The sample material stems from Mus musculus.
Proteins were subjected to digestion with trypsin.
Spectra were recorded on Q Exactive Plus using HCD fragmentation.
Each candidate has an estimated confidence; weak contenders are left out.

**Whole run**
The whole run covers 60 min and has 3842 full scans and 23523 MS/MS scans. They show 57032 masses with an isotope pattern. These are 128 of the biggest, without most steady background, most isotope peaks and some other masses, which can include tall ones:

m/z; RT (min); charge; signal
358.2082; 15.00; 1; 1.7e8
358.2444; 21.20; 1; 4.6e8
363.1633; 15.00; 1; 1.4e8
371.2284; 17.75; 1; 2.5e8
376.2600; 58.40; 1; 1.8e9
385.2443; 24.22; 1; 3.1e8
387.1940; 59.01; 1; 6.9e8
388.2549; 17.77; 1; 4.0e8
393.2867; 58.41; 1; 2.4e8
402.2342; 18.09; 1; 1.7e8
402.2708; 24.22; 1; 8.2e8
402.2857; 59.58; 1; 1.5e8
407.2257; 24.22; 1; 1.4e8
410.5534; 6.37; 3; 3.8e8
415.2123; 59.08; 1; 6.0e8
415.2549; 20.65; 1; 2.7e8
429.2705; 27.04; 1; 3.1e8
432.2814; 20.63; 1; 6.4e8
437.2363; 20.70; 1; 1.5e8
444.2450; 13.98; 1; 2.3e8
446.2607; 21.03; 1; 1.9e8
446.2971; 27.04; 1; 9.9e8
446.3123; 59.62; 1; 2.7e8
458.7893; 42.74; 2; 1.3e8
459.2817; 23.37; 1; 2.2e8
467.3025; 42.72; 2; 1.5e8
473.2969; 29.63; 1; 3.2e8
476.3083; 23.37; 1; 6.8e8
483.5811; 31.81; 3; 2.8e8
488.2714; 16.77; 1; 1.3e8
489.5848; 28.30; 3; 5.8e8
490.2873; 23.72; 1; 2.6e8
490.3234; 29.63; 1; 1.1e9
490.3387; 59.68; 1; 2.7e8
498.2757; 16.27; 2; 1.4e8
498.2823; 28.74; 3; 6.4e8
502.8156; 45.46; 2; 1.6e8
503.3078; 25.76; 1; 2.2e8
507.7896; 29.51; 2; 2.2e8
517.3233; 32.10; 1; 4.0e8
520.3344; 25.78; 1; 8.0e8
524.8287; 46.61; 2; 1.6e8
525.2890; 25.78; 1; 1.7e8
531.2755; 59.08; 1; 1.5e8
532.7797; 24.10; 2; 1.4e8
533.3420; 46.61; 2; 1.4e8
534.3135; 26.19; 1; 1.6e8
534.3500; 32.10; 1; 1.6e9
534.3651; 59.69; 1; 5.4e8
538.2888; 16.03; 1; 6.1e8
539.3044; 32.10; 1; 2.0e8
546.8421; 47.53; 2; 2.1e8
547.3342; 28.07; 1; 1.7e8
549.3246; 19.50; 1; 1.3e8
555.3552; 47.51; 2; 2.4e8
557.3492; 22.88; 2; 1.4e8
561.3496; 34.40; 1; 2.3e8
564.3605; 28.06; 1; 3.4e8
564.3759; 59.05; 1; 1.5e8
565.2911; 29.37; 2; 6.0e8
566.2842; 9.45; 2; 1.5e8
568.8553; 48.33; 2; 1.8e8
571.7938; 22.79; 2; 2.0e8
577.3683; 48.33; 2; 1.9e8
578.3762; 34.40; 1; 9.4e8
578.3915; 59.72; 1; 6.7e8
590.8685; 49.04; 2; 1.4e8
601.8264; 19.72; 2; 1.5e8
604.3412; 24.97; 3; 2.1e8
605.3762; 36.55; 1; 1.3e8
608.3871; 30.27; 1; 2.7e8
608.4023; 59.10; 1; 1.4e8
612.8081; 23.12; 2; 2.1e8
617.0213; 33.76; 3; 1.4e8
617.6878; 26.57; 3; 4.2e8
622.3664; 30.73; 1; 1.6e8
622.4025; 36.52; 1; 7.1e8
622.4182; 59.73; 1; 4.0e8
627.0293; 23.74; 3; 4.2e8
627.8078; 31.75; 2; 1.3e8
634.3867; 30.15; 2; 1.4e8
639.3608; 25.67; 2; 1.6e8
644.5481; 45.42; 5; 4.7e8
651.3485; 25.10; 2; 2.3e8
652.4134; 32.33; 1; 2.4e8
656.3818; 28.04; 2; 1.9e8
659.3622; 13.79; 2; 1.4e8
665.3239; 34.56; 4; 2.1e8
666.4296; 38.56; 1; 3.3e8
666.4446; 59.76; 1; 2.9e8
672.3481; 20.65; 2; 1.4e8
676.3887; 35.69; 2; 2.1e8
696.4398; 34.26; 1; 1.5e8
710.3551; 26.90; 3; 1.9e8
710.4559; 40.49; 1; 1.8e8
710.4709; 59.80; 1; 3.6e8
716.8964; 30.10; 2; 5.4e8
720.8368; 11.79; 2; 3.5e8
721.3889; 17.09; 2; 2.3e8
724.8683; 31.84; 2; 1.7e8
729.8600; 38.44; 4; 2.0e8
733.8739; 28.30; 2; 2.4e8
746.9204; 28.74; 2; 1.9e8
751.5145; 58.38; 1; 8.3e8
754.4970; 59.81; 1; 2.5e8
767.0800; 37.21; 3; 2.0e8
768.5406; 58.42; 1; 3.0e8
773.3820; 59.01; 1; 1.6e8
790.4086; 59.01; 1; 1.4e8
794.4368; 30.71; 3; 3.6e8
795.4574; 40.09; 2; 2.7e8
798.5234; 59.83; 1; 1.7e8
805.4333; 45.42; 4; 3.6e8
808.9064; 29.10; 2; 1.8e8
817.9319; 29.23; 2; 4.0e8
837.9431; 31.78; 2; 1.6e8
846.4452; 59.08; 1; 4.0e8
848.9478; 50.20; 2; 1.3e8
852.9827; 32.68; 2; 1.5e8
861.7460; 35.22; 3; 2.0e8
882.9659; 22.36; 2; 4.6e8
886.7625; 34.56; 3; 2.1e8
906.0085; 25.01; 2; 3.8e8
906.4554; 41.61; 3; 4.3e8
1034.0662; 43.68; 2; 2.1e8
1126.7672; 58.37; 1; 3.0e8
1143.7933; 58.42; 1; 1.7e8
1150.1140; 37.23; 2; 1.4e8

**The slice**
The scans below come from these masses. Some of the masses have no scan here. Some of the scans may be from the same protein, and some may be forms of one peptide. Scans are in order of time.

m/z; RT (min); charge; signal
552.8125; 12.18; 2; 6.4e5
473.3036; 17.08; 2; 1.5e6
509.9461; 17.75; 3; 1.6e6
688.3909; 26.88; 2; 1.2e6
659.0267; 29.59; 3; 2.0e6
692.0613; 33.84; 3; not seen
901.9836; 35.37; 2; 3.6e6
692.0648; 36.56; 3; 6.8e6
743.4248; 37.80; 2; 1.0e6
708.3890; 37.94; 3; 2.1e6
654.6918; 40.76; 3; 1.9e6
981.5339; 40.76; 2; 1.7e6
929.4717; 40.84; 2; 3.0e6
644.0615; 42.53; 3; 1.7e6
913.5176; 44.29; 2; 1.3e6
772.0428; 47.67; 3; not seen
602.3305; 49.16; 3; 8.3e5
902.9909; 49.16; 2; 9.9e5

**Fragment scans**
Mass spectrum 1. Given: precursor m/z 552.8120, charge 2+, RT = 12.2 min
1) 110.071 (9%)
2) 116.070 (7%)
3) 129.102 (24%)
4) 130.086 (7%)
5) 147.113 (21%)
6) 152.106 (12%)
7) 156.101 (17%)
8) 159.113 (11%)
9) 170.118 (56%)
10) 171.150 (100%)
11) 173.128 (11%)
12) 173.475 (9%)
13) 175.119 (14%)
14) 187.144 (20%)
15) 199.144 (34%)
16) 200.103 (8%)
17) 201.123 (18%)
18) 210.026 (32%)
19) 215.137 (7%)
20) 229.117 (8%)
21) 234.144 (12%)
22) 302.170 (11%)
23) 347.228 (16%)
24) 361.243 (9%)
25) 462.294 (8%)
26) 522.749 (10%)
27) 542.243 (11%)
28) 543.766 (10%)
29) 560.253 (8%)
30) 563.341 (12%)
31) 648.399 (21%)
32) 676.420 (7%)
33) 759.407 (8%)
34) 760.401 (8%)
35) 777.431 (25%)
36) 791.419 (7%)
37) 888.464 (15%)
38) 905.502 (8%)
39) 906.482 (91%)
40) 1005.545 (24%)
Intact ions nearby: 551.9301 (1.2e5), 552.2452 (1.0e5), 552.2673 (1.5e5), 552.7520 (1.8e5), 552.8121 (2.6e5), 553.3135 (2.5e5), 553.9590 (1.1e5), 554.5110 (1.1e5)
Putative IDs: {"VVEESK[+86.0368]LSK": "good, 90%"}
Assigned peaks:
1) 110.071 (9%) = unassigned
2) 116.070 (7%) = unassigned
3) 129.102 (24%) = y1-H2O
4) 130.086 (7%) = y1-NH3
5) 147.113 (21%) = y1
6) 152.106 (12%) = unassigned
7) 156.101 (17%) = unassigned
8) 159.113 (11%) = unassigned
9) 170.118 (56%) = unassigned
10) 171.150 (100%) = a2
11) 173.128 (11%) = int LS-CO
12) 173.475 (9%) = unassigned
13) 175.119 (14%) = unassigned
14) 187.144 (20%) = unassigned
15) 199.144 (34%) = b2
16) 200.103 (8%) = unassigned
17) 201.123 (18%) = int LS
18) 210.026 (32%) = unassigned
19) 215.137 (7%) = unassigned
20) 229.117 (8%) = int VE
21) 234.144 (12%) = y2
22) 302.170 (11%) = int SK[+86.0368]
23) 347.228 (16%) = y3
24) 361.243 (9%) = unassigned
25) 462.294 (8%) = unassigned
26) 522.749 (10%) = unassigned
27) 542.243 (11%) = unassigned
28) 543.766 (10%) = unassigned
29) 560.253 (8%) = int EESK[+86.0368]
30) 563.341 (12%) = unassigned
31) 648.399 (21%) = y5
32) 676.420 (7%) = unassigned
33) 759.407 (8%) = unassigned
34) 760.401 (8%) = y6-NH3
35) 777.431 (25%) = y6
36) 791.419 (7%) = unassigned
37) 888.464 (15%) = y7-H2O
38) 905.502 (8%) = unassigned
39) 906.482 (91%) = y7
40) 1005.545 (24%) = y8

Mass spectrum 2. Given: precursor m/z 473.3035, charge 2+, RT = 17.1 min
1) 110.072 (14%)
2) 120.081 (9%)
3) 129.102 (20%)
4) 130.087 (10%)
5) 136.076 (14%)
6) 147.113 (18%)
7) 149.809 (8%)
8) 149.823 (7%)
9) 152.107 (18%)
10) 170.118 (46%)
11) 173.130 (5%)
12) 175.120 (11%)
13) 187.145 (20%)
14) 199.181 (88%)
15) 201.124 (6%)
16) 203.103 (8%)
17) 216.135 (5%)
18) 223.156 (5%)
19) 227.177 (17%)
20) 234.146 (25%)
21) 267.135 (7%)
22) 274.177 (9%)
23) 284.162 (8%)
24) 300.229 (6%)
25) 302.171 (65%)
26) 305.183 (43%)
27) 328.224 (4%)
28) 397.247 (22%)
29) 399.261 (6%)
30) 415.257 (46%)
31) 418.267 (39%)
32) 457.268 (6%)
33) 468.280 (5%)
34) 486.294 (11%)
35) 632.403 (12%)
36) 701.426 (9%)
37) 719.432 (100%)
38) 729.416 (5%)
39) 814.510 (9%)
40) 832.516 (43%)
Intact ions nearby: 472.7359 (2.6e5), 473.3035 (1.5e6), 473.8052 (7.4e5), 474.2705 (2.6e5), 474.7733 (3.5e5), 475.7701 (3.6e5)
Putative IDs: {"ILSK[+86.0368]IASK": "good, 90%"}
Assigned peaks:
1) 110.072 (14%) = unassigned
2) 120.081 (9%) = unassigned
3) 129.102 (20%) = y1-H2O
4) 130.087 (10%) = y1-NH3
5) 136.076 (14%) = unassigned
6) 147.113 (18%) = y1
7) 149.809 (8%) = unassigned
8) 149.823 (7%) = unassigned
9) 152.107 (18%) = unassigned
10) 170.118 (46%) = unassigned
11) 173.130 (5%) = unassigned
12) 175.120 (11%) = unassigned
13) 187.145 (20%) = unassigned
14) 199.181 (88%) = a2
15) 201.124 (6%) = y4-NH3^2
16) 203.103 (8%) = unassigned
17) 216.135 (5%) = y2-H2O
18) 223.156 (5%) = unassigned
19) 227.177 (17%) = b2
20) 234.146 (25%) = y2
21) 267.135 (7%) = unassigned
22) 274.177 (9%) = int SK[+86.0368]-CO
23) 284.162 (8%) = int SK[+86.0368]-H2O
24) 300.229 (6%) = int K[+86.0368]I-CO
25) 302.171 (65%) = int SK[+86.0368]
26) 305.183 (43%) = y3
27) 328.224 (4%) = int K[+86.0368]I
28) 397.247 (22%) = int LSK[+86.0368]-H2O
29) 399.261 (6%) = int K[+86.0368]IA
30) 415.257 (46%) = int LSK[+86.0368]
31) 418.267 (39%) = y4
32) 457.268 (6%) = unassigned
33) 468.280 (5%) = unassigned
34) 486.294 (11%) = int SK[+86.0368]IA
35) 632.403 (12%) = y5
36) 701.426 (9%) = y6-H2O
37) 719.432 (100%) = y6
38) 729.416 (5%) = unassigned
39) 814.510 (9%) = y7-H2O
40) 832.516 (43%) = y7

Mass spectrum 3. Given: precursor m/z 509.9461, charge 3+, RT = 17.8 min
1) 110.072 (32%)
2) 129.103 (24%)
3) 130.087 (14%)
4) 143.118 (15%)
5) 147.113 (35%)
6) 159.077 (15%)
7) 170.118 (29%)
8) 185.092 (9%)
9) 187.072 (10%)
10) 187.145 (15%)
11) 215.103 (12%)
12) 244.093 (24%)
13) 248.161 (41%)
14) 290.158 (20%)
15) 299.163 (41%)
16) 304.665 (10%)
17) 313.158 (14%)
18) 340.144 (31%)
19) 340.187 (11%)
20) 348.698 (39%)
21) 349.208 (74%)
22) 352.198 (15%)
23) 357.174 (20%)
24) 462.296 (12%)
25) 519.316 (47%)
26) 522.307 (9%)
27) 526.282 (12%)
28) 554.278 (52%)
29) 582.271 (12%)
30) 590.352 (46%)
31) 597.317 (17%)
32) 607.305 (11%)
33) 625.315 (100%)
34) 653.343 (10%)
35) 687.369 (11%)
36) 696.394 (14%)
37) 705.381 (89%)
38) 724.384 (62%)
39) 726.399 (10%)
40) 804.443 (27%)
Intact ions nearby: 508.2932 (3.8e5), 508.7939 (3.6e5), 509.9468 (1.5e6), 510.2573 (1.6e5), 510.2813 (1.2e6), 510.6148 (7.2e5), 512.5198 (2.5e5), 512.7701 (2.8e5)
Putative IDs: {"AMHK[+86.0368]AVVDAGITTK": "good, 90%"}
Assigned peaks:
1) 110.072 (32%) = imm H
2) 129.103 (24%) = y1-H2O
3) 130.087 (14%) = y1-NH3
4) 143.118 (15%) = unassigned
5) 147.113 (35%) = y1
6) 159.077 (15%) = int DA-CO
7) 170.118 (29%) = unassigned
8) 185.092 (9%) = unassigned
9) 187.072 (10%) = int DA
10) 187.145 (15%) = unassigned
11) 215.103 (12%) = int VD
12) 244.093 (24%) = int DAG
13) 248.161 (41%) = y2
14) 290.158 (20%) = unassigned
15) 299.163 (41%) = unassigned
16) 304.665 (10%) = unassigned
17) 313.158 (14%) = b5^2
18) 340.144 (31%) = b3
19) 340.187 (11%) = unassigned
20) 348.698 (39%) = unassigned
21) 349.208 (74%) = y3
22) 352.198 (15%) = int HK[+86.0368]
23) 357.174 (20%) = unassigned
24) 462.296 (12%) = y4
25) 519.316 (47%) = y5
26) 522.307 (9%) = int HK[+86.0368]AV
27) 526.282 (12%) = a4
28) 554.278 (52%) = b4
29) 582.271 (12%) = unassigned
30) 590.352 (46%) = y6
31) 597.317 (17%) = a5
32) 607.305 (11%) = b5-H2O
33) 625.315 (100%) = b5
34) 653.343 (10%) = unassigned
35) 687.369 (11%) = y7-H2O
36) 696.394 (14%) = unassigned
37) 705.381 (89%) = y7
38) 724.384 (62%) = b6
39) 726.399 (10%) = unassigned
40) 804.443 (27%) = y8

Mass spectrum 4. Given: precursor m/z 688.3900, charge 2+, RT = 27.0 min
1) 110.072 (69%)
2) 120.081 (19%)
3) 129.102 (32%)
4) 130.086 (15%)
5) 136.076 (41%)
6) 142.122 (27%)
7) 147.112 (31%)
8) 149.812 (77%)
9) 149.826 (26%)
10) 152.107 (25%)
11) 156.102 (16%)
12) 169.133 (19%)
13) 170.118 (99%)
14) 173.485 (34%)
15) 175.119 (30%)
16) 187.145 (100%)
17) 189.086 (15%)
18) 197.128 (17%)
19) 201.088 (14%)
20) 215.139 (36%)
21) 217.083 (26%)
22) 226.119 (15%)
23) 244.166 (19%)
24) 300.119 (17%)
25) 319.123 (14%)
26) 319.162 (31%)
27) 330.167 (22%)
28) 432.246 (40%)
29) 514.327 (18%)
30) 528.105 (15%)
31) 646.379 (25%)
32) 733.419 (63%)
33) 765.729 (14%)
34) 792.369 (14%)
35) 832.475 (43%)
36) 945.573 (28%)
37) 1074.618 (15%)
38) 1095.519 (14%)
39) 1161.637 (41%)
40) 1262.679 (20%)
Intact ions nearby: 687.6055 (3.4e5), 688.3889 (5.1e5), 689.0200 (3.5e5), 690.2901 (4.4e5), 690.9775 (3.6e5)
Putative IDs: {"ITSELVSK[+86.0368]IGDK": "good, 90%"}
Assigned peaks:
1) 110.072 (69%) = unassigned
2) 120.081 (19%) = unassigned
3) 129.102 (32%) = y1-H2O
4) 130.086 (15%) = y1-NH3
5) 136.076 (41%) = unassigned
6) 142.122 (27%) = unassigned
7) 147.112 (31%) = y1
8) 149.812 (77%) = unassigned
9) 149.826 (26%) = unassigned
10) 152.107 (25%) = unassigned
11) 156.102 (16%) = unassigned
12) 169.133 (19%) = unassigned
13) 170.118 (99%) = unassigned
14) 173.485 (34%) = unassigned
15) 175.119 (30%) = unassigned
16) 187.145 (100%) = a2
17) 189.086 (15%) = int TS
18) 197.128 (17%) = b2-H2O
19) 201.088 (14%) = unassigned
20) 215.139 (36%) = b2
21) 217.083 (26%) = int SE
22) 226.119 (15%) = unassigned
23) 244.166 (19%) = unassigned
24) 300.119 (17%) = unassigned
25) 319.123 (14%) = unassigned
26) 319.162 (31%) = y3
27) 330.167 (22%) = int SEL
28) 432.246 (40%) = y4
29) 514.327 (18%) = int LVSK[+86.0368]
30) 528.105 (15%) = unassigned
31) 646.379 (25%) = y5
32) 733.419 (63%) = y6
33) 765.729 (14%) = unassigned
34) 792.369 (14%) = unassigned
35) 832.475 (43%) = y7
36) 945.573 (28%) = y8
37) 1074.618 (15%) = y9
38) 1095.519 (14%) = unassigned
39) 1161.637 (41%) = y10
40) 1262.679 (20%) = y11

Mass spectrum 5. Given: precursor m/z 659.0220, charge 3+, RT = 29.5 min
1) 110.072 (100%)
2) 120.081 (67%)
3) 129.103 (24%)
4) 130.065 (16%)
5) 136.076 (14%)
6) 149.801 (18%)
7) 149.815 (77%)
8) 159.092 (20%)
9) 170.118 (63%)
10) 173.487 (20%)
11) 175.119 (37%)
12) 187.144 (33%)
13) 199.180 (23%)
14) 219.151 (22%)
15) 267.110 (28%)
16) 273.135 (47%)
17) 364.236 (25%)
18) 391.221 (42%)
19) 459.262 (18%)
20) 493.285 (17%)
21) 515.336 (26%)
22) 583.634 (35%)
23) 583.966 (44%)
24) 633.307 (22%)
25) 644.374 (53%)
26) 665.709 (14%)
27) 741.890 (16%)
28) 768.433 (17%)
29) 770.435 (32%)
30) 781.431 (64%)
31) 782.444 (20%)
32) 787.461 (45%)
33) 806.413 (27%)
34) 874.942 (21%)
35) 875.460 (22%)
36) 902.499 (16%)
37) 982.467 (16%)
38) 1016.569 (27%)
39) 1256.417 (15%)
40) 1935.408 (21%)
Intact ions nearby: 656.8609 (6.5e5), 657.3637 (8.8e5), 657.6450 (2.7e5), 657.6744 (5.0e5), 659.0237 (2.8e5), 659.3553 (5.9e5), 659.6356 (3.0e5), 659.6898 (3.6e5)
Putative IDs: {"LLHEC[+57.0215]K[+86.0368]DLVHELVQR": "good, 90%"}
Assigned peaks:
1) 110.072 (100%) = imm H
2) 120.081 (67%) = unassigned
3) 129.103 (24%) = unassigned
4) 130.065 (16%) = unassigned
5) 136.076 (14%) = unassigned
6) 149.801 (18%) = unassigned
7) 149.815 (77%) = unassigned
8) 159.092 (20%) = unassigned
9) 170.118 (63%) = unassigned
10) 173.487 (20%) = unassigned
11) 175.119 (37%) = y1
12) 187.144 (33%) = unassigned
13) 199.180 (23%) = a2
14) 219.151 (22%) = unassigned
15) 267.110 (28%) = unassigned
16) 273.135 (47%) = unassigned
17) 364.236 (25%) = b3
18) 391.221 (42%) = y6^2
19) 459.262 (18%) = unassigned
20) 493.285 (17%) = b4
21) 515.336 (26%) = y4
22) 583.634 (35%) = y13^3
23) 583.966 (44%) = y13^3 13C
24) 633.307 (22%) = unassigned
25) 644.374 (53%) = y5
26) 665.709 (14%) = unassigned
27) 741.890 (16%) = y11^2
28) 768.433 (17%) = unassigned
29) 770.435 (32%) = unassigned
30) 781.431 (64%) = y6
31) 782.444 (20%) = unassigned
32) 787.461 (45%) = unassigned
33) 806.413 (27%) = y12^2
34) 874.942 (21%) = y13^2
35) 875.460 (22%) = unassigned
36) 902.499 (16%) = unassigned
37) 982.467 (16%) = b7
38) 1016.569 (27%) = unassigned
39) 1256.417 (15%) = unassigned
40) 1935.408 (21%) = unassigned

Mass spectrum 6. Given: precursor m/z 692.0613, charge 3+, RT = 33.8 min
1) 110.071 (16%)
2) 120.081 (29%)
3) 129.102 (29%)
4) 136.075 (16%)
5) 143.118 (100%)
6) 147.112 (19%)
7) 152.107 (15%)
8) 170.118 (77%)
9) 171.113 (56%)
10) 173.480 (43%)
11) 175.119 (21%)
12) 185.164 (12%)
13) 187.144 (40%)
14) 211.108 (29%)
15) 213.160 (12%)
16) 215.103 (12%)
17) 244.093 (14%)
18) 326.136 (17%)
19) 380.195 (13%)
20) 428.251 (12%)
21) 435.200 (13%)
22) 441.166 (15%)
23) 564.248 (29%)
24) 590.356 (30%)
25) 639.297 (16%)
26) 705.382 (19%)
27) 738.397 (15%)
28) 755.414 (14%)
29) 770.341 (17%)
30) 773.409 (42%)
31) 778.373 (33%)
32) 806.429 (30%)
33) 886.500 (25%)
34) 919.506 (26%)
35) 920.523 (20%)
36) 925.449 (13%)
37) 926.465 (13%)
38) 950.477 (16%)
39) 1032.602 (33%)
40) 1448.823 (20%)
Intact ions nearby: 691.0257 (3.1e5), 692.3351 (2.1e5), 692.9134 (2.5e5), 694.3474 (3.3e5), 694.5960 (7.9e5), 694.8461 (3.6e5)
Putative IDs: {"AVVDAGITTK[+86.0368]LLTDSDLKK": "tentative, 40%"}
Assigned peaks:
1) 110.071 (16%) = unassigned
2) 120.081 (29%) = unassigned
3) 129.102 (29%) = y1-H2O
4) 136.075 (16%) = unassigned
5) 143.118 (100%) = a2
6) 147.112 (19%) = y1
7) 152.107 (15%) = unassigned
8) 170.118 (77%) = unassigned
9) 171.113 (56%) = b2
10) 173.480 (43%) = unassigned
11) 175.119 (21%) = unassigned
12) 185.164 (12%) = unassigned
13) 187.144 (40%) = unassigned
14) 211.108 (29%) = unassigned
15) 213.160 (12%) = unassigned
16) 215.103 (12%) = unassigned
17) 244.093 (14%) = int DAG
18) 326.136 (17%) = unassigned
19) 380.195 (13%) = unassigned
20) 428.251 (12%) = unassigned
21) 435.200 (13%) = unassigned
22) 441.166 (15%) = unassigned
23) 564.248 (29%) = unassigned
24) 590.356 (30%) = y5
25) 639.297 (16%) = unassigned
26) 705.382 (19%) = y6
27) 738.397 (15%) = unassigned
28) 755.414 (14%) = unassigned
29) 770.341 (17%) = unassigned
30) 773.409 (42%) = unassigned
31) 778.373 (33%) = unassigned
32) 806.429 (30%) = y7
33) 886.500 (25%) = unassigned
34) 919.506 (26%) = y8
35) 920.523 (20%) = unassigned
36) 925.449 (13%) = unassigned
37) 926.465 (13%) = unassigned
38) 950.477 (16%) = unassigned
39) 1032.602 (33%) = y9
40) 1448.823 (20%) = y12

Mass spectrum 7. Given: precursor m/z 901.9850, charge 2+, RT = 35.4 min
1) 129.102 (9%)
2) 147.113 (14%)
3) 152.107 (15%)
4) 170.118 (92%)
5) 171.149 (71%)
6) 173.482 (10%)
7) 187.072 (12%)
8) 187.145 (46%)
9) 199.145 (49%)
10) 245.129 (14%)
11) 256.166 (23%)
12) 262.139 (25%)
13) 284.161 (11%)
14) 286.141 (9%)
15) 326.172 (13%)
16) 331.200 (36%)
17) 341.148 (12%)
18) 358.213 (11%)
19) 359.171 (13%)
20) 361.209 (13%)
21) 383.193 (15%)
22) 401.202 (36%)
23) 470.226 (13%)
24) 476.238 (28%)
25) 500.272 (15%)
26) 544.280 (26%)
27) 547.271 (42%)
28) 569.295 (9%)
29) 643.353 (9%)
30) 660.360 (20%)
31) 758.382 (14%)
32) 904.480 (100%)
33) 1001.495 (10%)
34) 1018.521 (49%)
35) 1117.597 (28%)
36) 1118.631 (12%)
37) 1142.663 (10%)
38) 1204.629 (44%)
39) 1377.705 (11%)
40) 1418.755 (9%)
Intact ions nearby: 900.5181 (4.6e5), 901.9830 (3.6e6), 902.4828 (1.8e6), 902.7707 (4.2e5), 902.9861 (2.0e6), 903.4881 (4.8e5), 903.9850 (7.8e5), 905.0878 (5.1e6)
Putative IDs: {"VVGEK[+86.0368]SVNPFLADVDK": "good, 90%"}
Assigned peaks:
1) 129.102 (9%) = y1-H2O
2) 147.113 (14%) = y1
3) 152.107 (15%) = unassigned
4) 170.118 (92%) = unassigned
5) 171.149 (71%) = a2
6) 173.482 (10%) = unassigned
7) 187.072 (12%) = int GE
8) 187.145 (46%) = unassigned
9) 199.145 (49%) = b2
10) 245.129 (14%) = int PF
11) 256.166 (23%) = b3
12) 262.139 (25%) = y2
13) 284.161 (11%) = unassigned
14) 286.141 (9%) = int VGE
15) 326.172 (13%) = unassigned
16) 331.200 (36%) = unassigned
17) 341.148 (12%) = unassigned
18) 358.213 (11%) = int PFL
19) 359.171 (13%) = int NPF
20) 361.209 (13%) = y3
21) 383.193 (15%) = int GEK[+86.0368]-H2O
22) 401.202 (36%) = int GEK[+86.0368]
23) 470.226 (13%) = unassigned
24) 476.238 (28%) = y4
25) 500.272 (15%) = int VGEK[+86.0368]
26) 544.280 (26%) = int PFLAD
27) 547.271 (42%) = y5
28) 569.295 (9%) = unassigned
29) 643.353 (9%) = unassigned
30) 660.360 (20%) = y6
31) 758.382 (14%) = unassigned
32) 904.480 (100%) = y8
33) 1001.495 (10%) = y9-NH3
34) 1018.521 (49%) = y9
35) 1117.597 (28%) = y10
36) 1118.631 (12%) = unassigned
37) 1142.663 (10%) = unassigned
38) 1204.629 (44%) = y11
39) 1377.705 (11%) = unassigned
40) 1418.755 (9%) = y12

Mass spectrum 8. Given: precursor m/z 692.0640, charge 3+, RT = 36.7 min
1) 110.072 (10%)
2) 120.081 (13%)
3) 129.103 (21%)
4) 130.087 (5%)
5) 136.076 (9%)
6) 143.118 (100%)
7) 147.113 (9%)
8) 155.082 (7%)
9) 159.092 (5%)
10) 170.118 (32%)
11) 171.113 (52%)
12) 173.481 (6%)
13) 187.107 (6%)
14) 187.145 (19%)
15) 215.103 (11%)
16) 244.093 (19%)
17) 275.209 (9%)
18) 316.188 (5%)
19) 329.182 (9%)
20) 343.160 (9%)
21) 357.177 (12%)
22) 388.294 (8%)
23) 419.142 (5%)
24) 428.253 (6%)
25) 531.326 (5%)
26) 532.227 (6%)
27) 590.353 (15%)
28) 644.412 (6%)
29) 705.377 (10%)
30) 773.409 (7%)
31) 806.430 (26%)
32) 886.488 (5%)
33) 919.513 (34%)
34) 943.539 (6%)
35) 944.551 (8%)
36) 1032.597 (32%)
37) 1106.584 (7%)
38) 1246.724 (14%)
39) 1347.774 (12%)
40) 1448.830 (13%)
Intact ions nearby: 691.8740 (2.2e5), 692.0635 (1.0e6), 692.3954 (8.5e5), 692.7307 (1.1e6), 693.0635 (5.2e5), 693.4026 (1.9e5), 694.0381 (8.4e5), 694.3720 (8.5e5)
Putative IDs: {"AVVDAGITTK[+86.0368]LLTDSDLKK": "good, 90%"}
Assigned peaks:
1) 110.072 (10%) = unassigned
2) 120.081 (13%) = unassigned
3) 129.103 (21%) = y1-H2O
4) 130.087 (5%) = y1-NH3
5) 136.076 (9%) = unassigned
6) 143.118 (100%) = a2
7) 147.113 (9%) = y1
8) 155.082 (7%) = unassigned
9) 159.092 (5%) = unassigned
10) 170.118 (32%) = unassigned
11) 171.113 (52%) = b2
12) 173.481 (6%) = unassigned
13) 187.107 (6%) = int VD-CO
14) 187.145 (19%) = unassigned
15) 215.103 (11%) = int VD
16) 244.093 (19%) = int DAG
17) 275.209 (9%) = y2
18) 316.188 (5%) = int TK[+86.0368]
19) 329.182 (9%) = unassigned
20) 343.160 (9%) = int VDAG
21) 357.177 (12%) = int DAGI
22) 388.294 (8%) = y3
23) 419.142 (5%) = int TDSD
24) 428.253 (6%) = unassigned
25) 531.326 (5%) = unassigned
26) 532.227 (6%) = unassigned
27) 590.353 (15%) = y5
28) 644.412 (6%) = unassigned
29) 705.377 (10%) = y6
30) 773.409 (7%) = unassigned
31) 806.430 (26%) = y7
32) 886.488 (5%) = unassigned
33) 919.513 (34%) = y8
34) 943.539 (6%) = y17-H2O^2
35) 944.551 (8%) = unassigned
36) 1032.597 (32%) = y9
37) 1106.584 (7%) = unassigned
38) 1246.724 (14%) = y10
39) 1347.774 (12%) = y11
40) 1448.830 (13%) = y12

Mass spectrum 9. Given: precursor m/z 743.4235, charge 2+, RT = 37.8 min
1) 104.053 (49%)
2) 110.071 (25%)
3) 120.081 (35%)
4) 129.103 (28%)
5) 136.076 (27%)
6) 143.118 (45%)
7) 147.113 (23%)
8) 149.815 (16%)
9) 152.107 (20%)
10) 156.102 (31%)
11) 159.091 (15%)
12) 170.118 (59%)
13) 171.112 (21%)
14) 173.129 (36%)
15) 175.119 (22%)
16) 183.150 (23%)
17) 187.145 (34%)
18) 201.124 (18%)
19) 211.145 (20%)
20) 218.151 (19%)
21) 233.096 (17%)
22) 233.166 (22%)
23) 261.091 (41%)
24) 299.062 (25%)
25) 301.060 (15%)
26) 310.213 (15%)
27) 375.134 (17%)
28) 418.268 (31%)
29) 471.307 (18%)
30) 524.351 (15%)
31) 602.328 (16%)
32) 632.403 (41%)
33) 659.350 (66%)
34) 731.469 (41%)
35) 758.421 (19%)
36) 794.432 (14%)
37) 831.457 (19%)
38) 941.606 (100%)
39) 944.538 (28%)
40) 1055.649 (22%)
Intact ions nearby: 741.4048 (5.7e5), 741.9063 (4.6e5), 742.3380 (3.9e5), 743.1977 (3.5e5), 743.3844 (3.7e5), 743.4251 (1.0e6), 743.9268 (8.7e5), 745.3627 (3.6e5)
Putative IDs: {"GIMENPIVK[+86.0368]SLAK": "good, 90%"}
Assigned peaks:
1) 104.053 (49%) = imm M
2) 110.071 (25%) = unassigned
3) 120.081 (35%) = unassigned
4) 129.103 (28%) = y1-H2O
5) 136.076 (27%) = unassigned
6) 143.118 (45%) = a2
7) 147.113 (23%) = y1
8) 149.815 (16%) = unassigned
9) 152.107 (20%) = unassigned
10) 156.102 (31%) = unassigned
11) 159.091 (15%) = unassigned
12) 170.118 (59%) = unassigned
13) 171.112 (21%) = b2
14) 173.129 (36%) = unassigned
15) 175.119 (22%) = unassigned
16) 183.150 (23%) = unassigned
17) 187.145 (34%) = unassigned
18) 201.124 (18%) = y2-NH3
19) 211.145 (20%) = unassigned
20) 218.151 (19%) = y2
21) 233.096 (17%) = unassigned
22) 233.166 (22%) = unassigned
23) 261.091 (41%) = unassigned
24) 299.062 (25%) = unassigned
25) 301.060 (15%) = unassigned
26) 310.213 (15%) = int PIV
27) 375.134 (17%) = int MEN
28) 418.268 (31%) = y4
29) 471.307 (18%) = y8^2
30) 524.351 (15%) = unassigned
31) 602.328 (16%) = unassigned
32) 632.403 (41%) = y5
33) 659.350 (66%) = unassigned
34) 731.469 (41%) = y6
35) 758.421 (19%) = unassigned
36) 794.432 (14%) = unassigned
37) 831.457 (19%) = unassigned
38) 941.606 (100%) = y8
39) 944.538 (28%) = unassigned
40) 1055.649 (22%) = y9

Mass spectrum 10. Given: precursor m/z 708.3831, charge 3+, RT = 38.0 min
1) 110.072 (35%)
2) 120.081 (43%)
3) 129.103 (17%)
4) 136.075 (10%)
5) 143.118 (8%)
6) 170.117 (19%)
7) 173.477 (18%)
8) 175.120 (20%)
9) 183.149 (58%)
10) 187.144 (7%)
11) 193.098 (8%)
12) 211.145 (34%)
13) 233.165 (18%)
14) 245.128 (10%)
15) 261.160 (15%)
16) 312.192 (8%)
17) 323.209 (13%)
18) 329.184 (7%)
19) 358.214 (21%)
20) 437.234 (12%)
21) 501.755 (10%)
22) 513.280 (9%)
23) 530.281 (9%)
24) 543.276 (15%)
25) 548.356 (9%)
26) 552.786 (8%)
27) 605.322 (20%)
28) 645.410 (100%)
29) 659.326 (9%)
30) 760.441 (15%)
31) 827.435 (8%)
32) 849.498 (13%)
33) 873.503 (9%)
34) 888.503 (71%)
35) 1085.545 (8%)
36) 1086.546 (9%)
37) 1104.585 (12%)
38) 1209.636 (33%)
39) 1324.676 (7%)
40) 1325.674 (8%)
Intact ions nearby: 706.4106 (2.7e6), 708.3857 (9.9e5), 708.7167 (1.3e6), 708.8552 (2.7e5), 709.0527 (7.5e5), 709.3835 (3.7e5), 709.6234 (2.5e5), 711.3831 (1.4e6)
Putative IDs: {"GVVHHEK[+86.0368]ETFLDPFILR": "good, 90%"}
Assigned peaks:
1) 110.072 (35%) = imm H
2) 120.081 (43%) = imm F
3) 129.103 (17%) = a2
4) 136.075 (10%) = unassigned
5) 143.118 (8%) = unassigned
6) 170.117 (19%) = unassigned
7) 173.477 (18%) = unassigned
8) 175.120 (20%) = y1
9) 183.149 (58%) = unassigned
10) 187.144 (7%) = unassigned
11) 193.098 (8%) = unassigned
12) 211.145 (34%) = unassigned
13) 233.165 (18%) = int FL-CO
14) 245.128 (10%) = int PF
15) 261.160 (15%) = int FL
16) 312.192 (8%) = unassigned
17) 323.209 (13%) = y5^2
18) 329.184 (7%) = unassigned
19) 358.214 (21%) = int PFI
20) 437.234 (12%) = b7^2
21) 501.755 (10%) = b8^2
22) 513.280 (9%) = unassigned
23) 530.281 (9%) = b5
24) 543.276 (15%) = b9-H2O^2
25) 548.356 (9%) = y4
26) 552.786 (8%) = unassigned
27) 605.322 (20%) = unassigned
28) 645.410 (100%) = y5
29) 659.326 (9%) = b6
30) 760.441 (15%) = y6
31) 827.435 (8%) = unassigned
32) 849.498 (13%) = unassigned
33) 873.503 (9%) = unassigned
34) 888.503 (71%) = unassigned
35) 1085.545 (8%) = b9-H2O
36) 1086.546 (9%) = b9-H2O 13C
37) 1104.585 (12%) = unassigned
38) 1209.636 (33%) = unassigned
39) 1324.676 (7%) = unassigned
40) 1325.674 (8%) = unassigned

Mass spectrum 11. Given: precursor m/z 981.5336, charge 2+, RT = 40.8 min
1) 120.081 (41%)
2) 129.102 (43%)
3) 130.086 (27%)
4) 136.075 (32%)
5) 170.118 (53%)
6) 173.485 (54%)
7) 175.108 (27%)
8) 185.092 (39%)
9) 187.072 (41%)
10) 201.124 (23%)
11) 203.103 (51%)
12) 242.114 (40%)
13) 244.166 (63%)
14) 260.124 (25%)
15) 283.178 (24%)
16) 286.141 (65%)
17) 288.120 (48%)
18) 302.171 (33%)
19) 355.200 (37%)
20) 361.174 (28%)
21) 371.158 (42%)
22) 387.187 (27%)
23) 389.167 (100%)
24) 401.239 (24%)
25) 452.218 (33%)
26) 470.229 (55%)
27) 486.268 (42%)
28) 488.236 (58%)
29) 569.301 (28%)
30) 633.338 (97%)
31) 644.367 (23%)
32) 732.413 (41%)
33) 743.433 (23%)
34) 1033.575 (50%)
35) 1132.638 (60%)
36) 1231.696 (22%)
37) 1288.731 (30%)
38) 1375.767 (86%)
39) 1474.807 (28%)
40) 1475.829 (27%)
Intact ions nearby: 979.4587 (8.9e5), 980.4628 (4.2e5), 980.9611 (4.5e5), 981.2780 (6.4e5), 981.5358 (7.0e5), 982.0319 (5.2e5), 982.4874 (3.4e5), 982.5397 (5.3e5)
Putative IDs: {"TTGEVVSGVVSK[+86.0368]VFNQPK": "good, 90%"}
Assigned peaks:
1) 120.081 (41%) = imm F
2) 129.102 (43%) = y1-H2O
3) 130.086 (27%) = y1-NH3
4) 136.075 (32%) = unassigned
5) 170.118 (53%) = unassigned
6) 173.485 (54%) = unassigned
7) 175.108 (27%) = a2
8) 185.092 (39%) = b2-H2O
9) 187.072 (41%) = int GE
10) 201.124 (23%) = unassigned
11) 203.103 (51%) = b2
12) 242.114 (40%) = b3-H2O
13) 244.166 (63%) = y2
14) 260.124 (25%) = b3
15) 283.178 (24%) = unassigned
16) 286.141 (65%) = int GEV
17) 288.120 (48%) = int TGE
18) 302.171 (33%) = int SK[+86.0368]
19) 355.200 (37%) = y3-NH3
20) 361.174 (28%) = a4
21) 371.158 (42%) = b4-H2O
22) 387.187 (27%) = int TGEV
23) 389.167 (100%) = b4
24) 401.239 (24%) = int VSK[+86.0368]
25) 452.218 (33%) = unassigned
26) 470.229 (55%) = b5-H2O
27) 486.268 (42%) = y4
28) 488.236 (58%) = b5
29) 569.301 (28%) = b6-H2O
30) 633.338 (97%) = y5
31) 644.367 (23%) = unassigned
32) 732.413 (41%) = y6
33) 743.433 (23%) = unassigned
34) 1033.575 (50%) = y8
35) 1132.638 (60%) = y9
36) 1231.696 (22%) = y10
37) 1288.731 (30%) = y11
38) 1375.767 (86%) = y12
39) 1474.807 (28%) = unassigned
40) 1475.829 (27%) = unassigned

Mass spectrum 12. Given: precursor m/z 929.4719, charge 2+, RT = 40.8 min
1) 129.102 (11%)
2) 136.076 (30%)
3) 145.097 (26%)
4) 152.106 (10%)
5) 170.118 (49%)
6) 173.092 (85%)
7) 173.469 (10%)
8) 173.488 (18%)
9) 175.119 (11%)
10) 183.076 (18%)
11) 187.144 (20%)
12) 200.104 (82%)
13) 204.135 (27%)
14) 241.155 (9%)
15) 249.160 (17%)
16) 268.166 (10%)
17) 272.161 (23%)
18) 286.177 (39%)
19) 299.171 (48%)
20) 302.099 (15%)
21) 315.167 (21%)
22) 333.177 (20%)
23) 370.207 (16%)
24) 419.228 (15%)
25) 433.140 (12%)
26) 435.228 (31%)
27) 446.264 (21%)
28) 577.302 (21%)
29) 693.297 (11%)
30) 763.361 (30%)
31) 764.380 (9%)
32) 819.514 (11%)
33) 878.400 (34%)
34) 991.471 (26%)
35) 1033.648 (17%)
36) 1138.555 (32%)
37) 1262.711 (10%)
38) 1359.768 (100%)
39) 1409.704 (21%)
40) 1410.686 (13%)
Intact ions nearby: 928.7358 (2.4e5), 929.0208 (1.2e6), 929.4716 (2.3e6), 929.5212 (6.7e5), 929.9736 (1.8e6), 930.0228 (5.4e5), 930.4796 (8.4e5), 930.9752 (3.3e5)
Putative IDs: {"TALYGK[+86.0368]FIDGEMLEGK": "good, 90%"}
Assigned peaks:
1) 129.102 (11%) = y1-H2O
2) 136.076 (30%) = imm Y
3) 145.097 (26%) = a2
4) 152.106 (10%) = unassigned
5) 170.118 (49%) = unassigned
6) 173.092 (85%) = b2
7) 173.469 (10%) = unassigned
8) 173.488 (18%) = unassigned
9) 175.119 (11%) = unassigned
10) 183.076 (18%) = unassigned
11) 187.144 (20%) = unassigned
12) 200.104 (82%) = unassigned
13) 204.135 (27%) = y2
14) 241.155 (9%) = unassigned
15) 249.160 (17%) = unassigned
16) 268.166 (10%) = b3-H2O
17) 272.161 (23%) = int GK[+86.0368]
18) 286.177 (39%) = b3
19) 299.171 (48%) = unassigned
20) 302.099 (15%) = int DGE
21) 315.167 (21%) = y3-H2O
22) 333.177 (20%) = y3
23) 370.207 (16%) = unassigned
24) 419.228 (15%) = int GK[+86.0368]F
25) 433.140 (12%) = int DGEM
26) 435.228 (31%) = int YGK[+86.0368]
27) 446.264 (21%) = y4
28) 577.302 (21%) = y5
29) 693.297 (11%) = unassigned
30) 763.361 (30%) = y7
31) 764.380 (9%) = unassigned
32) 819.514 (11%) = unassigned
33) 878.400 (34%) = y8
34) 991.471 (26%) = y9
35) 1033.648 (17%) = unassigned
36) 1138.555 (32%) = y10
37) 1262.711 (10%) = unassigned
38) 1359.768 (100%) = unassigned
39) 1409.704 (21%) = y12
40) 1410.686 (13%) = unassigned

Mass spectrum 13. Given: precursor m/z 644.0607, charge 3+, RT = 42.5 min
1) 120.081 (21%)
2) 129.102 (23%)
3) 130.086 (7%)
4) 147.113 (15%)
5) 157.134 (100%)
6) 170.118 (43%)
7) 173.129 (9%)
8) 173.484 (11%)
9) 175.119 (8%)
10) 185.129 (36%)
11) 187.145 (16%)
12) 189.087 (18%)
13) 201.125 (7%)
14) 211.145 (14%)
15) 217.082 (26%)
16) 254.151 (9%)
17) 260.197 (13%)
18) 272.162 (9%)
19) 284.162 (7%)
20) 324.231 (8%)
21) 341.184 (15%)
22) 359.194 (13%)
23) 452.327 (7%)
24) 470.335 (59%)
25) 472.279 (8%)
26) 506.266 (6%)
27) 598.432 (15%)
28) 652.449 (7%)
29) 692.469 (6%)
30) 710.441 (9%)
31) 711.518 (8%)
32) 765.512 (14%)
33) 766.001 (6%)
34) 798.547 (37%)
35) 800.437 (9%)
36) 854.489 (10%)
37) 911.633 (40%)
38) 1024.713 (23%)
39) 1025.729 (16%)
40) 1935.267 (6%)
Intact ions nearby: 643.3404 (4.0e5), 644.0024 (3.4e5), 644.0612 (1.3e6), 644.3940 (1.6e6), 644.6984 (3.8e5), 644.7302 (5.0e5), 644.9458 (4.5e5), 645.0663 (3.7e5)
Putative IDs: {"ALSEFGSK[+86.0368]IISLKPIIK": "good, 85%"}
Assigned peaks:
1) 120.081 (21%) = imm F
2) 129.102 (23%) = y1-H2O
3) 130.086 (7%) = y1-NH3
4) 147.113 (15%) = y1
5) 157.134 (100%) = a2
6) 170.118 (43%) = unassigned
7) 173.129 (9%) = int LS-CO
8) 173.484 (11%) = unassigned
9) 175.119 (8%) = unassigned
10) 185.129 (36%) = b2
11) 187.145 (16%) = y3^2
12) 189.087 (18%) = int SE-CO
13) 201.125 (7%) = int LS
14) 211.145 (14%) = int PI
15) 217.082 (26%) = int SE
16) 254.151 (9%) = b3-H2O
17) 260.197 (13%) = y2
18) 272.162 (9%) = b3
19) 284.162 (7%) = unassigned
20) 324.231 (8%) = int PII
21) 341.184 (15%) = int GSK[+86.0368]-H2O
22) 359.194 (13%) = int GSK[+86.0368]
23) 452.327 (7%) = y4-H2O
24) 470.335 (59%) = y4
25) 472.279 (8%) = int GSK[+86.0368]I
26) 506.266 (6%) = int FGSK[+86.0368]
27) 598.432 (15%) = y5
28) 652.449 (7%) = unassigned
29) 692.469 (6%) = unassigned
30) 710.441 (9%) = unassigned
31) 711.518 (8%) = y6
32) 765.512 (14%) = unassigned
33) 766.001 (6%) = unassigned
34) 798.547 (37%) = y7
35) 800.437 (9%) = unassigned
36) 854.489 (10%) = unassigned
37) 911.633 (40%) = y8
38) 1024.713 (23%) = y9
39) 1025.729 (16%) = unassigned
40) 1935.267 (6%) = unassigned

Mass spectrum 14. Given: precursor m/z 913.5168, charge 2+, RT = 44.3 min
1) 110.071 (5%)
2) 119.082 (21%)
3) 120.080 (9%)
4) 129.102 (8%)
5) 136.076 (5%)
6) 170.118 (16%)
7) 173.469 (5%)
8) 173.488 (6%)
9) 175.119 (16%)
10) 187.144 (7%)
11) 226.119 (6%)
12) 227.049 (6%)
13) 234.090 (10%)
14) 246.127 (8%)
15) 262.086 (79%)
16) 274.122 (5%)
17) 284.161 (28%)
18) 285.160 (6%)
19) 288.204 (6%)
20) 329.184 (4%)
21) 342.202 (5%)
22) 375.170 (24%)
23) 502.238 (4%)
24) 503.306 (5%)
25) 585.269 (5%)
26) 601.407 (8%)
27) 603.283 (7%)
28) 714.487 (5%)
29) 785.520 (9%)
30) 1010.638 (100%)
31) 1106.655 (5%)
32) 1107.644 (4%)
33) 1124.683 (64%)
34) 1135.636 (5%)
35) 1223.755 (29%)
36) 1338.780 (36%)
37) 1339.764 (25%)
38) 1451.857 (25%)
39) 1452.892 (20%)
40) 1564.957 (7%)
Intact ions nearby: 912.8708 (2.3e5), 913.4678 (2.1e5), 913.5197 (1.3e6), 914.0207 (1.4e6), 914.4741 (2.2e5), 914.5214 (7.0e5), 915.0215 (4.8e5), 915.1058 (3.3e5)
Putative IDs: {"TC[+57.0215]ILDVNPQALK[+86.0368]VLR": "good, 90%"}
Assigned peaks:
1) 110.071 (5%) = unassigned
2) 119.082 (21%) = unassigned
3) 120.080 (9%) = unassigned
4) 129.102 (8%) = unassigned
5) 136.076 (5%) = unassigned
6) 170.118 (16%) = unassigned
7) 173.469 (5%) = unassigned
8) 173.488 (6%) = unassigned
9) 175.119 (16%) = y1
10) 187.144 (7%) = unassigned
11) 226.119 (6%) = int PQ
12) 227.049 (6%) = unassigned
13) 234.090 (10%) = a2
14) 246.127 (8%) = int C[+57.0215]I-CO
15) 262.086 (79%) = b2
16) 274.122 (5%) = int C[+57.0215]I
17) 284.161 (28%) = unassigned
18) 285.160 (6%) = unassigned
19) 288.204 (6%) = y2
20) 329.184 (4%) = unassigned
21) 342.202 (5%) = int ILD
22) 375.170 (24%) = b3
23) 502.238 (4%) = int C[+57.0215]ILD
24) 503.306 (5%) = unassigned
25) 585.269 (5%) = b5-H2O
26) 601.407 (8%) = y4
27) 603.283 (7%) = b5
28) 714.487 (5%) = y5
29) 785.520 (9%) = y6
30) 1010.638 (100%) = y8
31) 1106.655 (5%) = unassigned
32) 1107.644 (4%) = y9-NH3
33) 1124.683 (64%) = y9
34) 1135.636 (5%) = unassigned
35) 1223.755 (29%) = y10
36) 1338.780 (36%) = y11
37) 1339.764 (25%) = unassigned
38) 1451.857 (25%) = y12
39) 1452.892 (20%) = unassigned
40) 1564.957 (7%) = y13

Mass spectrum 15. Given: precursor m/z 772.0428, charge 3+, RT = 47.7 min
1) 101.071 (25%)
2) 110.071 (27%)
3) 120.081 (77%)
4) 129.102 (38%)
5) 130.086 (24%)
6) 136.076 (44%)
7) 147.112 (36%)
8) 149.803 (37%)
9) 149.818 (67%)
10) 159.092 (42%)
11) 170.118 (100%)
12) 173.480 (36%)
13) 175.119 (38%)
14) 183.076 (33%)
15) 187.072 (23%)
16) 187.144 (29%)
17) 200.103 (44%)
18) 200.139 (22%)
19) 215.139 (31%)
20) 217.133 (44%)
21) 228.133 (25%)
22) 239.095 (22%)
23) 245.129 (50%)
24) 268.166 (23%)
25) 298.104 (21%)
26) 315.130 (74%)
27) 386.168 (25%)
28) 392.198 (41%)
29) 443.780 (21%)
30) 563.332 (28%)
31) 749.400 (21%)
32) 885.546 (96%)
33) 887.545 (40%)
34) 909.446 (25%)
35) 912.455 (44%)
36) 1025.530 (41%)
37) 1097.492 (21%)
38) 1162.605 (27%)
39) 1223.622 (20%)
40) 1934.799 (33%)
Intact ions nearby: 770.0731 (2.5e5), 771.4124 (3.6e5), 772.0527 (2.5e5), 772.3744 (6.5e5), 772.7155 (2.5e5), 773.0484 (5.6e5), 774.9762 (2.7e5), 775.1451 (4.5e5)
Putative IDs: {"AQDALPFFMMHLGYEK[+86.0368]MAK": "tentative, 40%"}
Assigned peaks:
1) 101.071 (25%) = imm Q
2) 110.071 (27%) = imm H
3) 120.081 (77%) = imm F
4) 129.102 (38%) = y1-H2O
5) 130.086 (24%) = y1-NH3
6) 136.076 (44%) = imm Y
7) 147.112 (36%) = y1
8) 149.803 (37%) = unassigned
9) 149.818 (67%) = unassigned
10) 159.092 (42%) = unassigned
11) 170.118 (100%) = unassigned
12) 173.480 (36%) = unassigned
13) 175.119 (38%) = unassigned
14) 183.076 (33%) = b2-NH3
15) 187.072 (23%) = unassigned
16) 187.144 (29%) = unassigned
17) 200.103 (44%) = b2
18) 200.139 (22%) = y2-H2O
19) 215.139 (31%) = unassigned
20) 217.133 (44%) = unassigned
21) 228.133 (25%) = unassigned
22) 239.095 (22%) = unassigned
23) 245.129 (50%) = unassigned
24) 268.166 (23%) = unassigned
25) 298.104 (21%) = b3-NH3
26) 315.130 (74%) = b3
27) 386.168 (25%) = b4
28) 392.198 (41%) = int PFF
29) 443.780 (21%) = unassigned
30) 563.332 (28%) = y4
31) 749.400 (21%) = unassigned
32) 885.546 (96%) = unassigned
33) 887.545 (40%) = unassigned
34) 909.446 (25%) = unassigned
35) 912.455 (44%) = y7
36) 1025.530 (41%) = y8
37) 1097.492 (21%) = unassigned
38) 1162.605 (27%) = y9
39) 1223.622 (20%) = unassigned
40) 1934.799 (33%) = unassigned

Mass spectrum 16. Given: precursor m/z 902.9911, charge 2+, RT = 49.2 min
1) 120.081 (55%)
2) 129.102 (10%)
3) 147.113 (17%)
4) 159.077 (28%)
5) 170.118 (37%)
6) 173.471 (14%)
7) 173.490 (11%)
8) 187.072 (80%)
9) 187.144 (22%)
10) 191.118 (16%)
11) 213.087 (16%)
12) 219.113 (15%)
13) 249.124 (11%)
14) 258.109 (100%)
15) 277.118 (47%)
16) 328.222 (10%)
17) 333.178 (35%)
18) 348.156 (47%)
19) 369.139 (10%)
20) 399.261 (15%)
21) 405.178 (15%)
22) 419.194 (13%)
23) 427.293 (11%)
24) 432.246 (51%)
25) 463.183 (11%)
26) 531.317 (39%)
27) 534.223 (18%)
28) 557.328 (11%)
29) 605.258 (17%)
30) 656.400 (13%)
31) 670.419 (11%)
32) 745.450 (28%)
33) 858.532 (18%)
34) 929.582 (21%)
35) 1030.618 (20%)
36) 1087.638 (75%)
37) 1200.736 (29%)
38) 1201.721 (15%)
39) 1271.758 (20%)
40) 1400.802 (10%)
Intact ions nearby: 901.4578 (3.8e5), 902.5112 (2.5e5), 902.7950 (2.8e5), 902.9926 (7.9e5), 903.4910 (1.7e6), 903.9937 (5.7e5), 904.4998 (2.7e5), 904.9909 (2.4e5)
Putative IDs: {"DAAFEALGTALK[+86.0368]VVGEK": "good, 90%"}
Assigned peaks:
1) 120.081 (55%) = imm F
2) 129.102 (10%) = y1-H2O
3) 147.113 (17%) = y1
4) 159.077 (28%) = a2
5) 170.118 (37%) = unassigned
6) 173.471 (14%) = unassigned
7) 173.490 (11%) = unassigned
8) 187.072 (80%) = b2
9) 187.144 (22%) = unassigned
10) 191.118 (16%) = int AF-CO
11) 213.087 (16%) = unassigned
12) 219.113 (15%) = int AF
13) 249.124 (11%) = int FE-CO
14) 258.109 (100%) = b3
15) 277.118 (47%) = int FE
16) 328.222 (10%) = int LK[+86.0368]
17) 333.178 (35%) = y3
18) 348.156 (47%) = int AFE
19) 369.139 (10%) = unassigned
20) 399.261 (15%) = int ALK[+86.0368]
21) 405.178 (15%) = b4
22) 419.194 (13%) = int AAFE
23) 427.293 (11%) = int LK[+86.0368]V
24) 432.246 (51%) = y4
25) 463.183 (11%) = unassigned
26) 531.317 (39%) = y5
27) 534.223 (18%) = b5
28) 557.328 (11%) = unassigned
29) 605.258 (17%) = b6
30) 656.400 (13%) = unassigned
31) 670.419 (11%) = unassigned
32) 745.450 (28%) = y6
33) 858.532 (18%) = y7
34) 929.582 (21%) = unassigned
35) 1030.618 (20%) = y9
36) 1087.638 (75%) = y10
37) 1200.736 (29%) = unassigned
38) 1201.721 (15%) = unassigned
39) 1271.758 (20%) = y12
40) 1400.802 (10%) = y13

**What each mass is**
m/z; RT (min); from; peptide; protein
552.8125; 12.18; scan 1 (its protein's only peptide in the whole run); VVEESK[+86.0368]LSK; Slmap (rests on one peptide)
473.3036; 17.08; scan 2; ILSK[+86.0368]IASK; Tnfaip8l3
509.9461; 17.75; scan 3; AMHK[+86.0368]AVVDAGITTK; Pals2
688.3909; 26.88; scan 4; ITSELVSK[+86.0368]IGDK; Ckap5
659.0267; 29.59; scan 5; LLHEC[+57.0215]K[+86.0368]DLVHELVQR; Tnfaip8l3
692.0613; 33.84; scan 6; AVVDAGITTK[+86.0368]LLTDSDLKK (only a guess); Pals2, if the peptide is right
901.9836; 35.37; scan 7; VVGEK[+86.0368]SVNPFLADVDK; Ckap5
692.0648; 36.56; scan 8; AVVDAGITTK[+86.0368]LLTDSDLKK; Pals2
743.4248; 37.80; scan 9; GIMENPIVK[+86.0368]SLAK; Pals2
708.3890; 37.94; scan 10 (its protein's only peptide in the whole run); GVVHHEK[+86.0368]ETFLDPFILR; Ptprg (rests on one peptide)
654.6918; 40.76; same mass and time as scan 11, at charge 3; TTGEVVSGVVSK[+86.0368]VFNQPK; Ckap5
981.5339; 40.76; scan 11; TTGEVVSGVVSK[+86.0368]VFNQPK; Ckap5
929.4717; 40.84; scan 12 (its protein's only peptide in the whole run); TALYGK[+86.0368]FIDGEMLEGK; Setd7 (rests on one peptide)
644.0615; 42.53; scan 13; ALSEFGSK[+86.0368]IISLKPIIK; Ckap5
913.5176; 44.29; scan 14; TC[+57.0215]ILDVNPQALK[+86.0368]VLR; Pals2
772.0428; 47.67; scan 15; AQDALPFFMMHLGYEK[+86.0368]MAK (only a guess); Ckap5, if the peptide is right
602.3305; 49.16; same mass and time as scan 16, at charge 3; DAAFEALGTALK[+86.0368]VVGEK; Ckap5
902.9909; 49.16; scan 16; DAAFEALGTALK[+86.0368]VVGEK; Ckap5

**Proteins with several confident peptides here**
- Scans 2 and 5: 2 peptides of Tumor necrosis factor alpha-induced protein 8-like protein 3 (Tnfaip8l3, Q3TBL6). These scans cover residues 35-42 and 137-151 of its 204 residues.
- Scans 3, 8, 9 and 14: 4 peptides of Protein PALS2 (Pals2, Q9JLB0). These scans cover residues 27-39, 444-458 and 479-501 of its 553 residues. Scan 6 may belong here too.
- Scans 4, 7, 11, 13 and 16: 5 peptides of Cytoskeleton-associated protein 5 (Ckap5, A2AGT5). These scans cover residues 85-102, 151-167, 457-484 and 861-872 of its 2032 residues. Scan 15 may belong here too.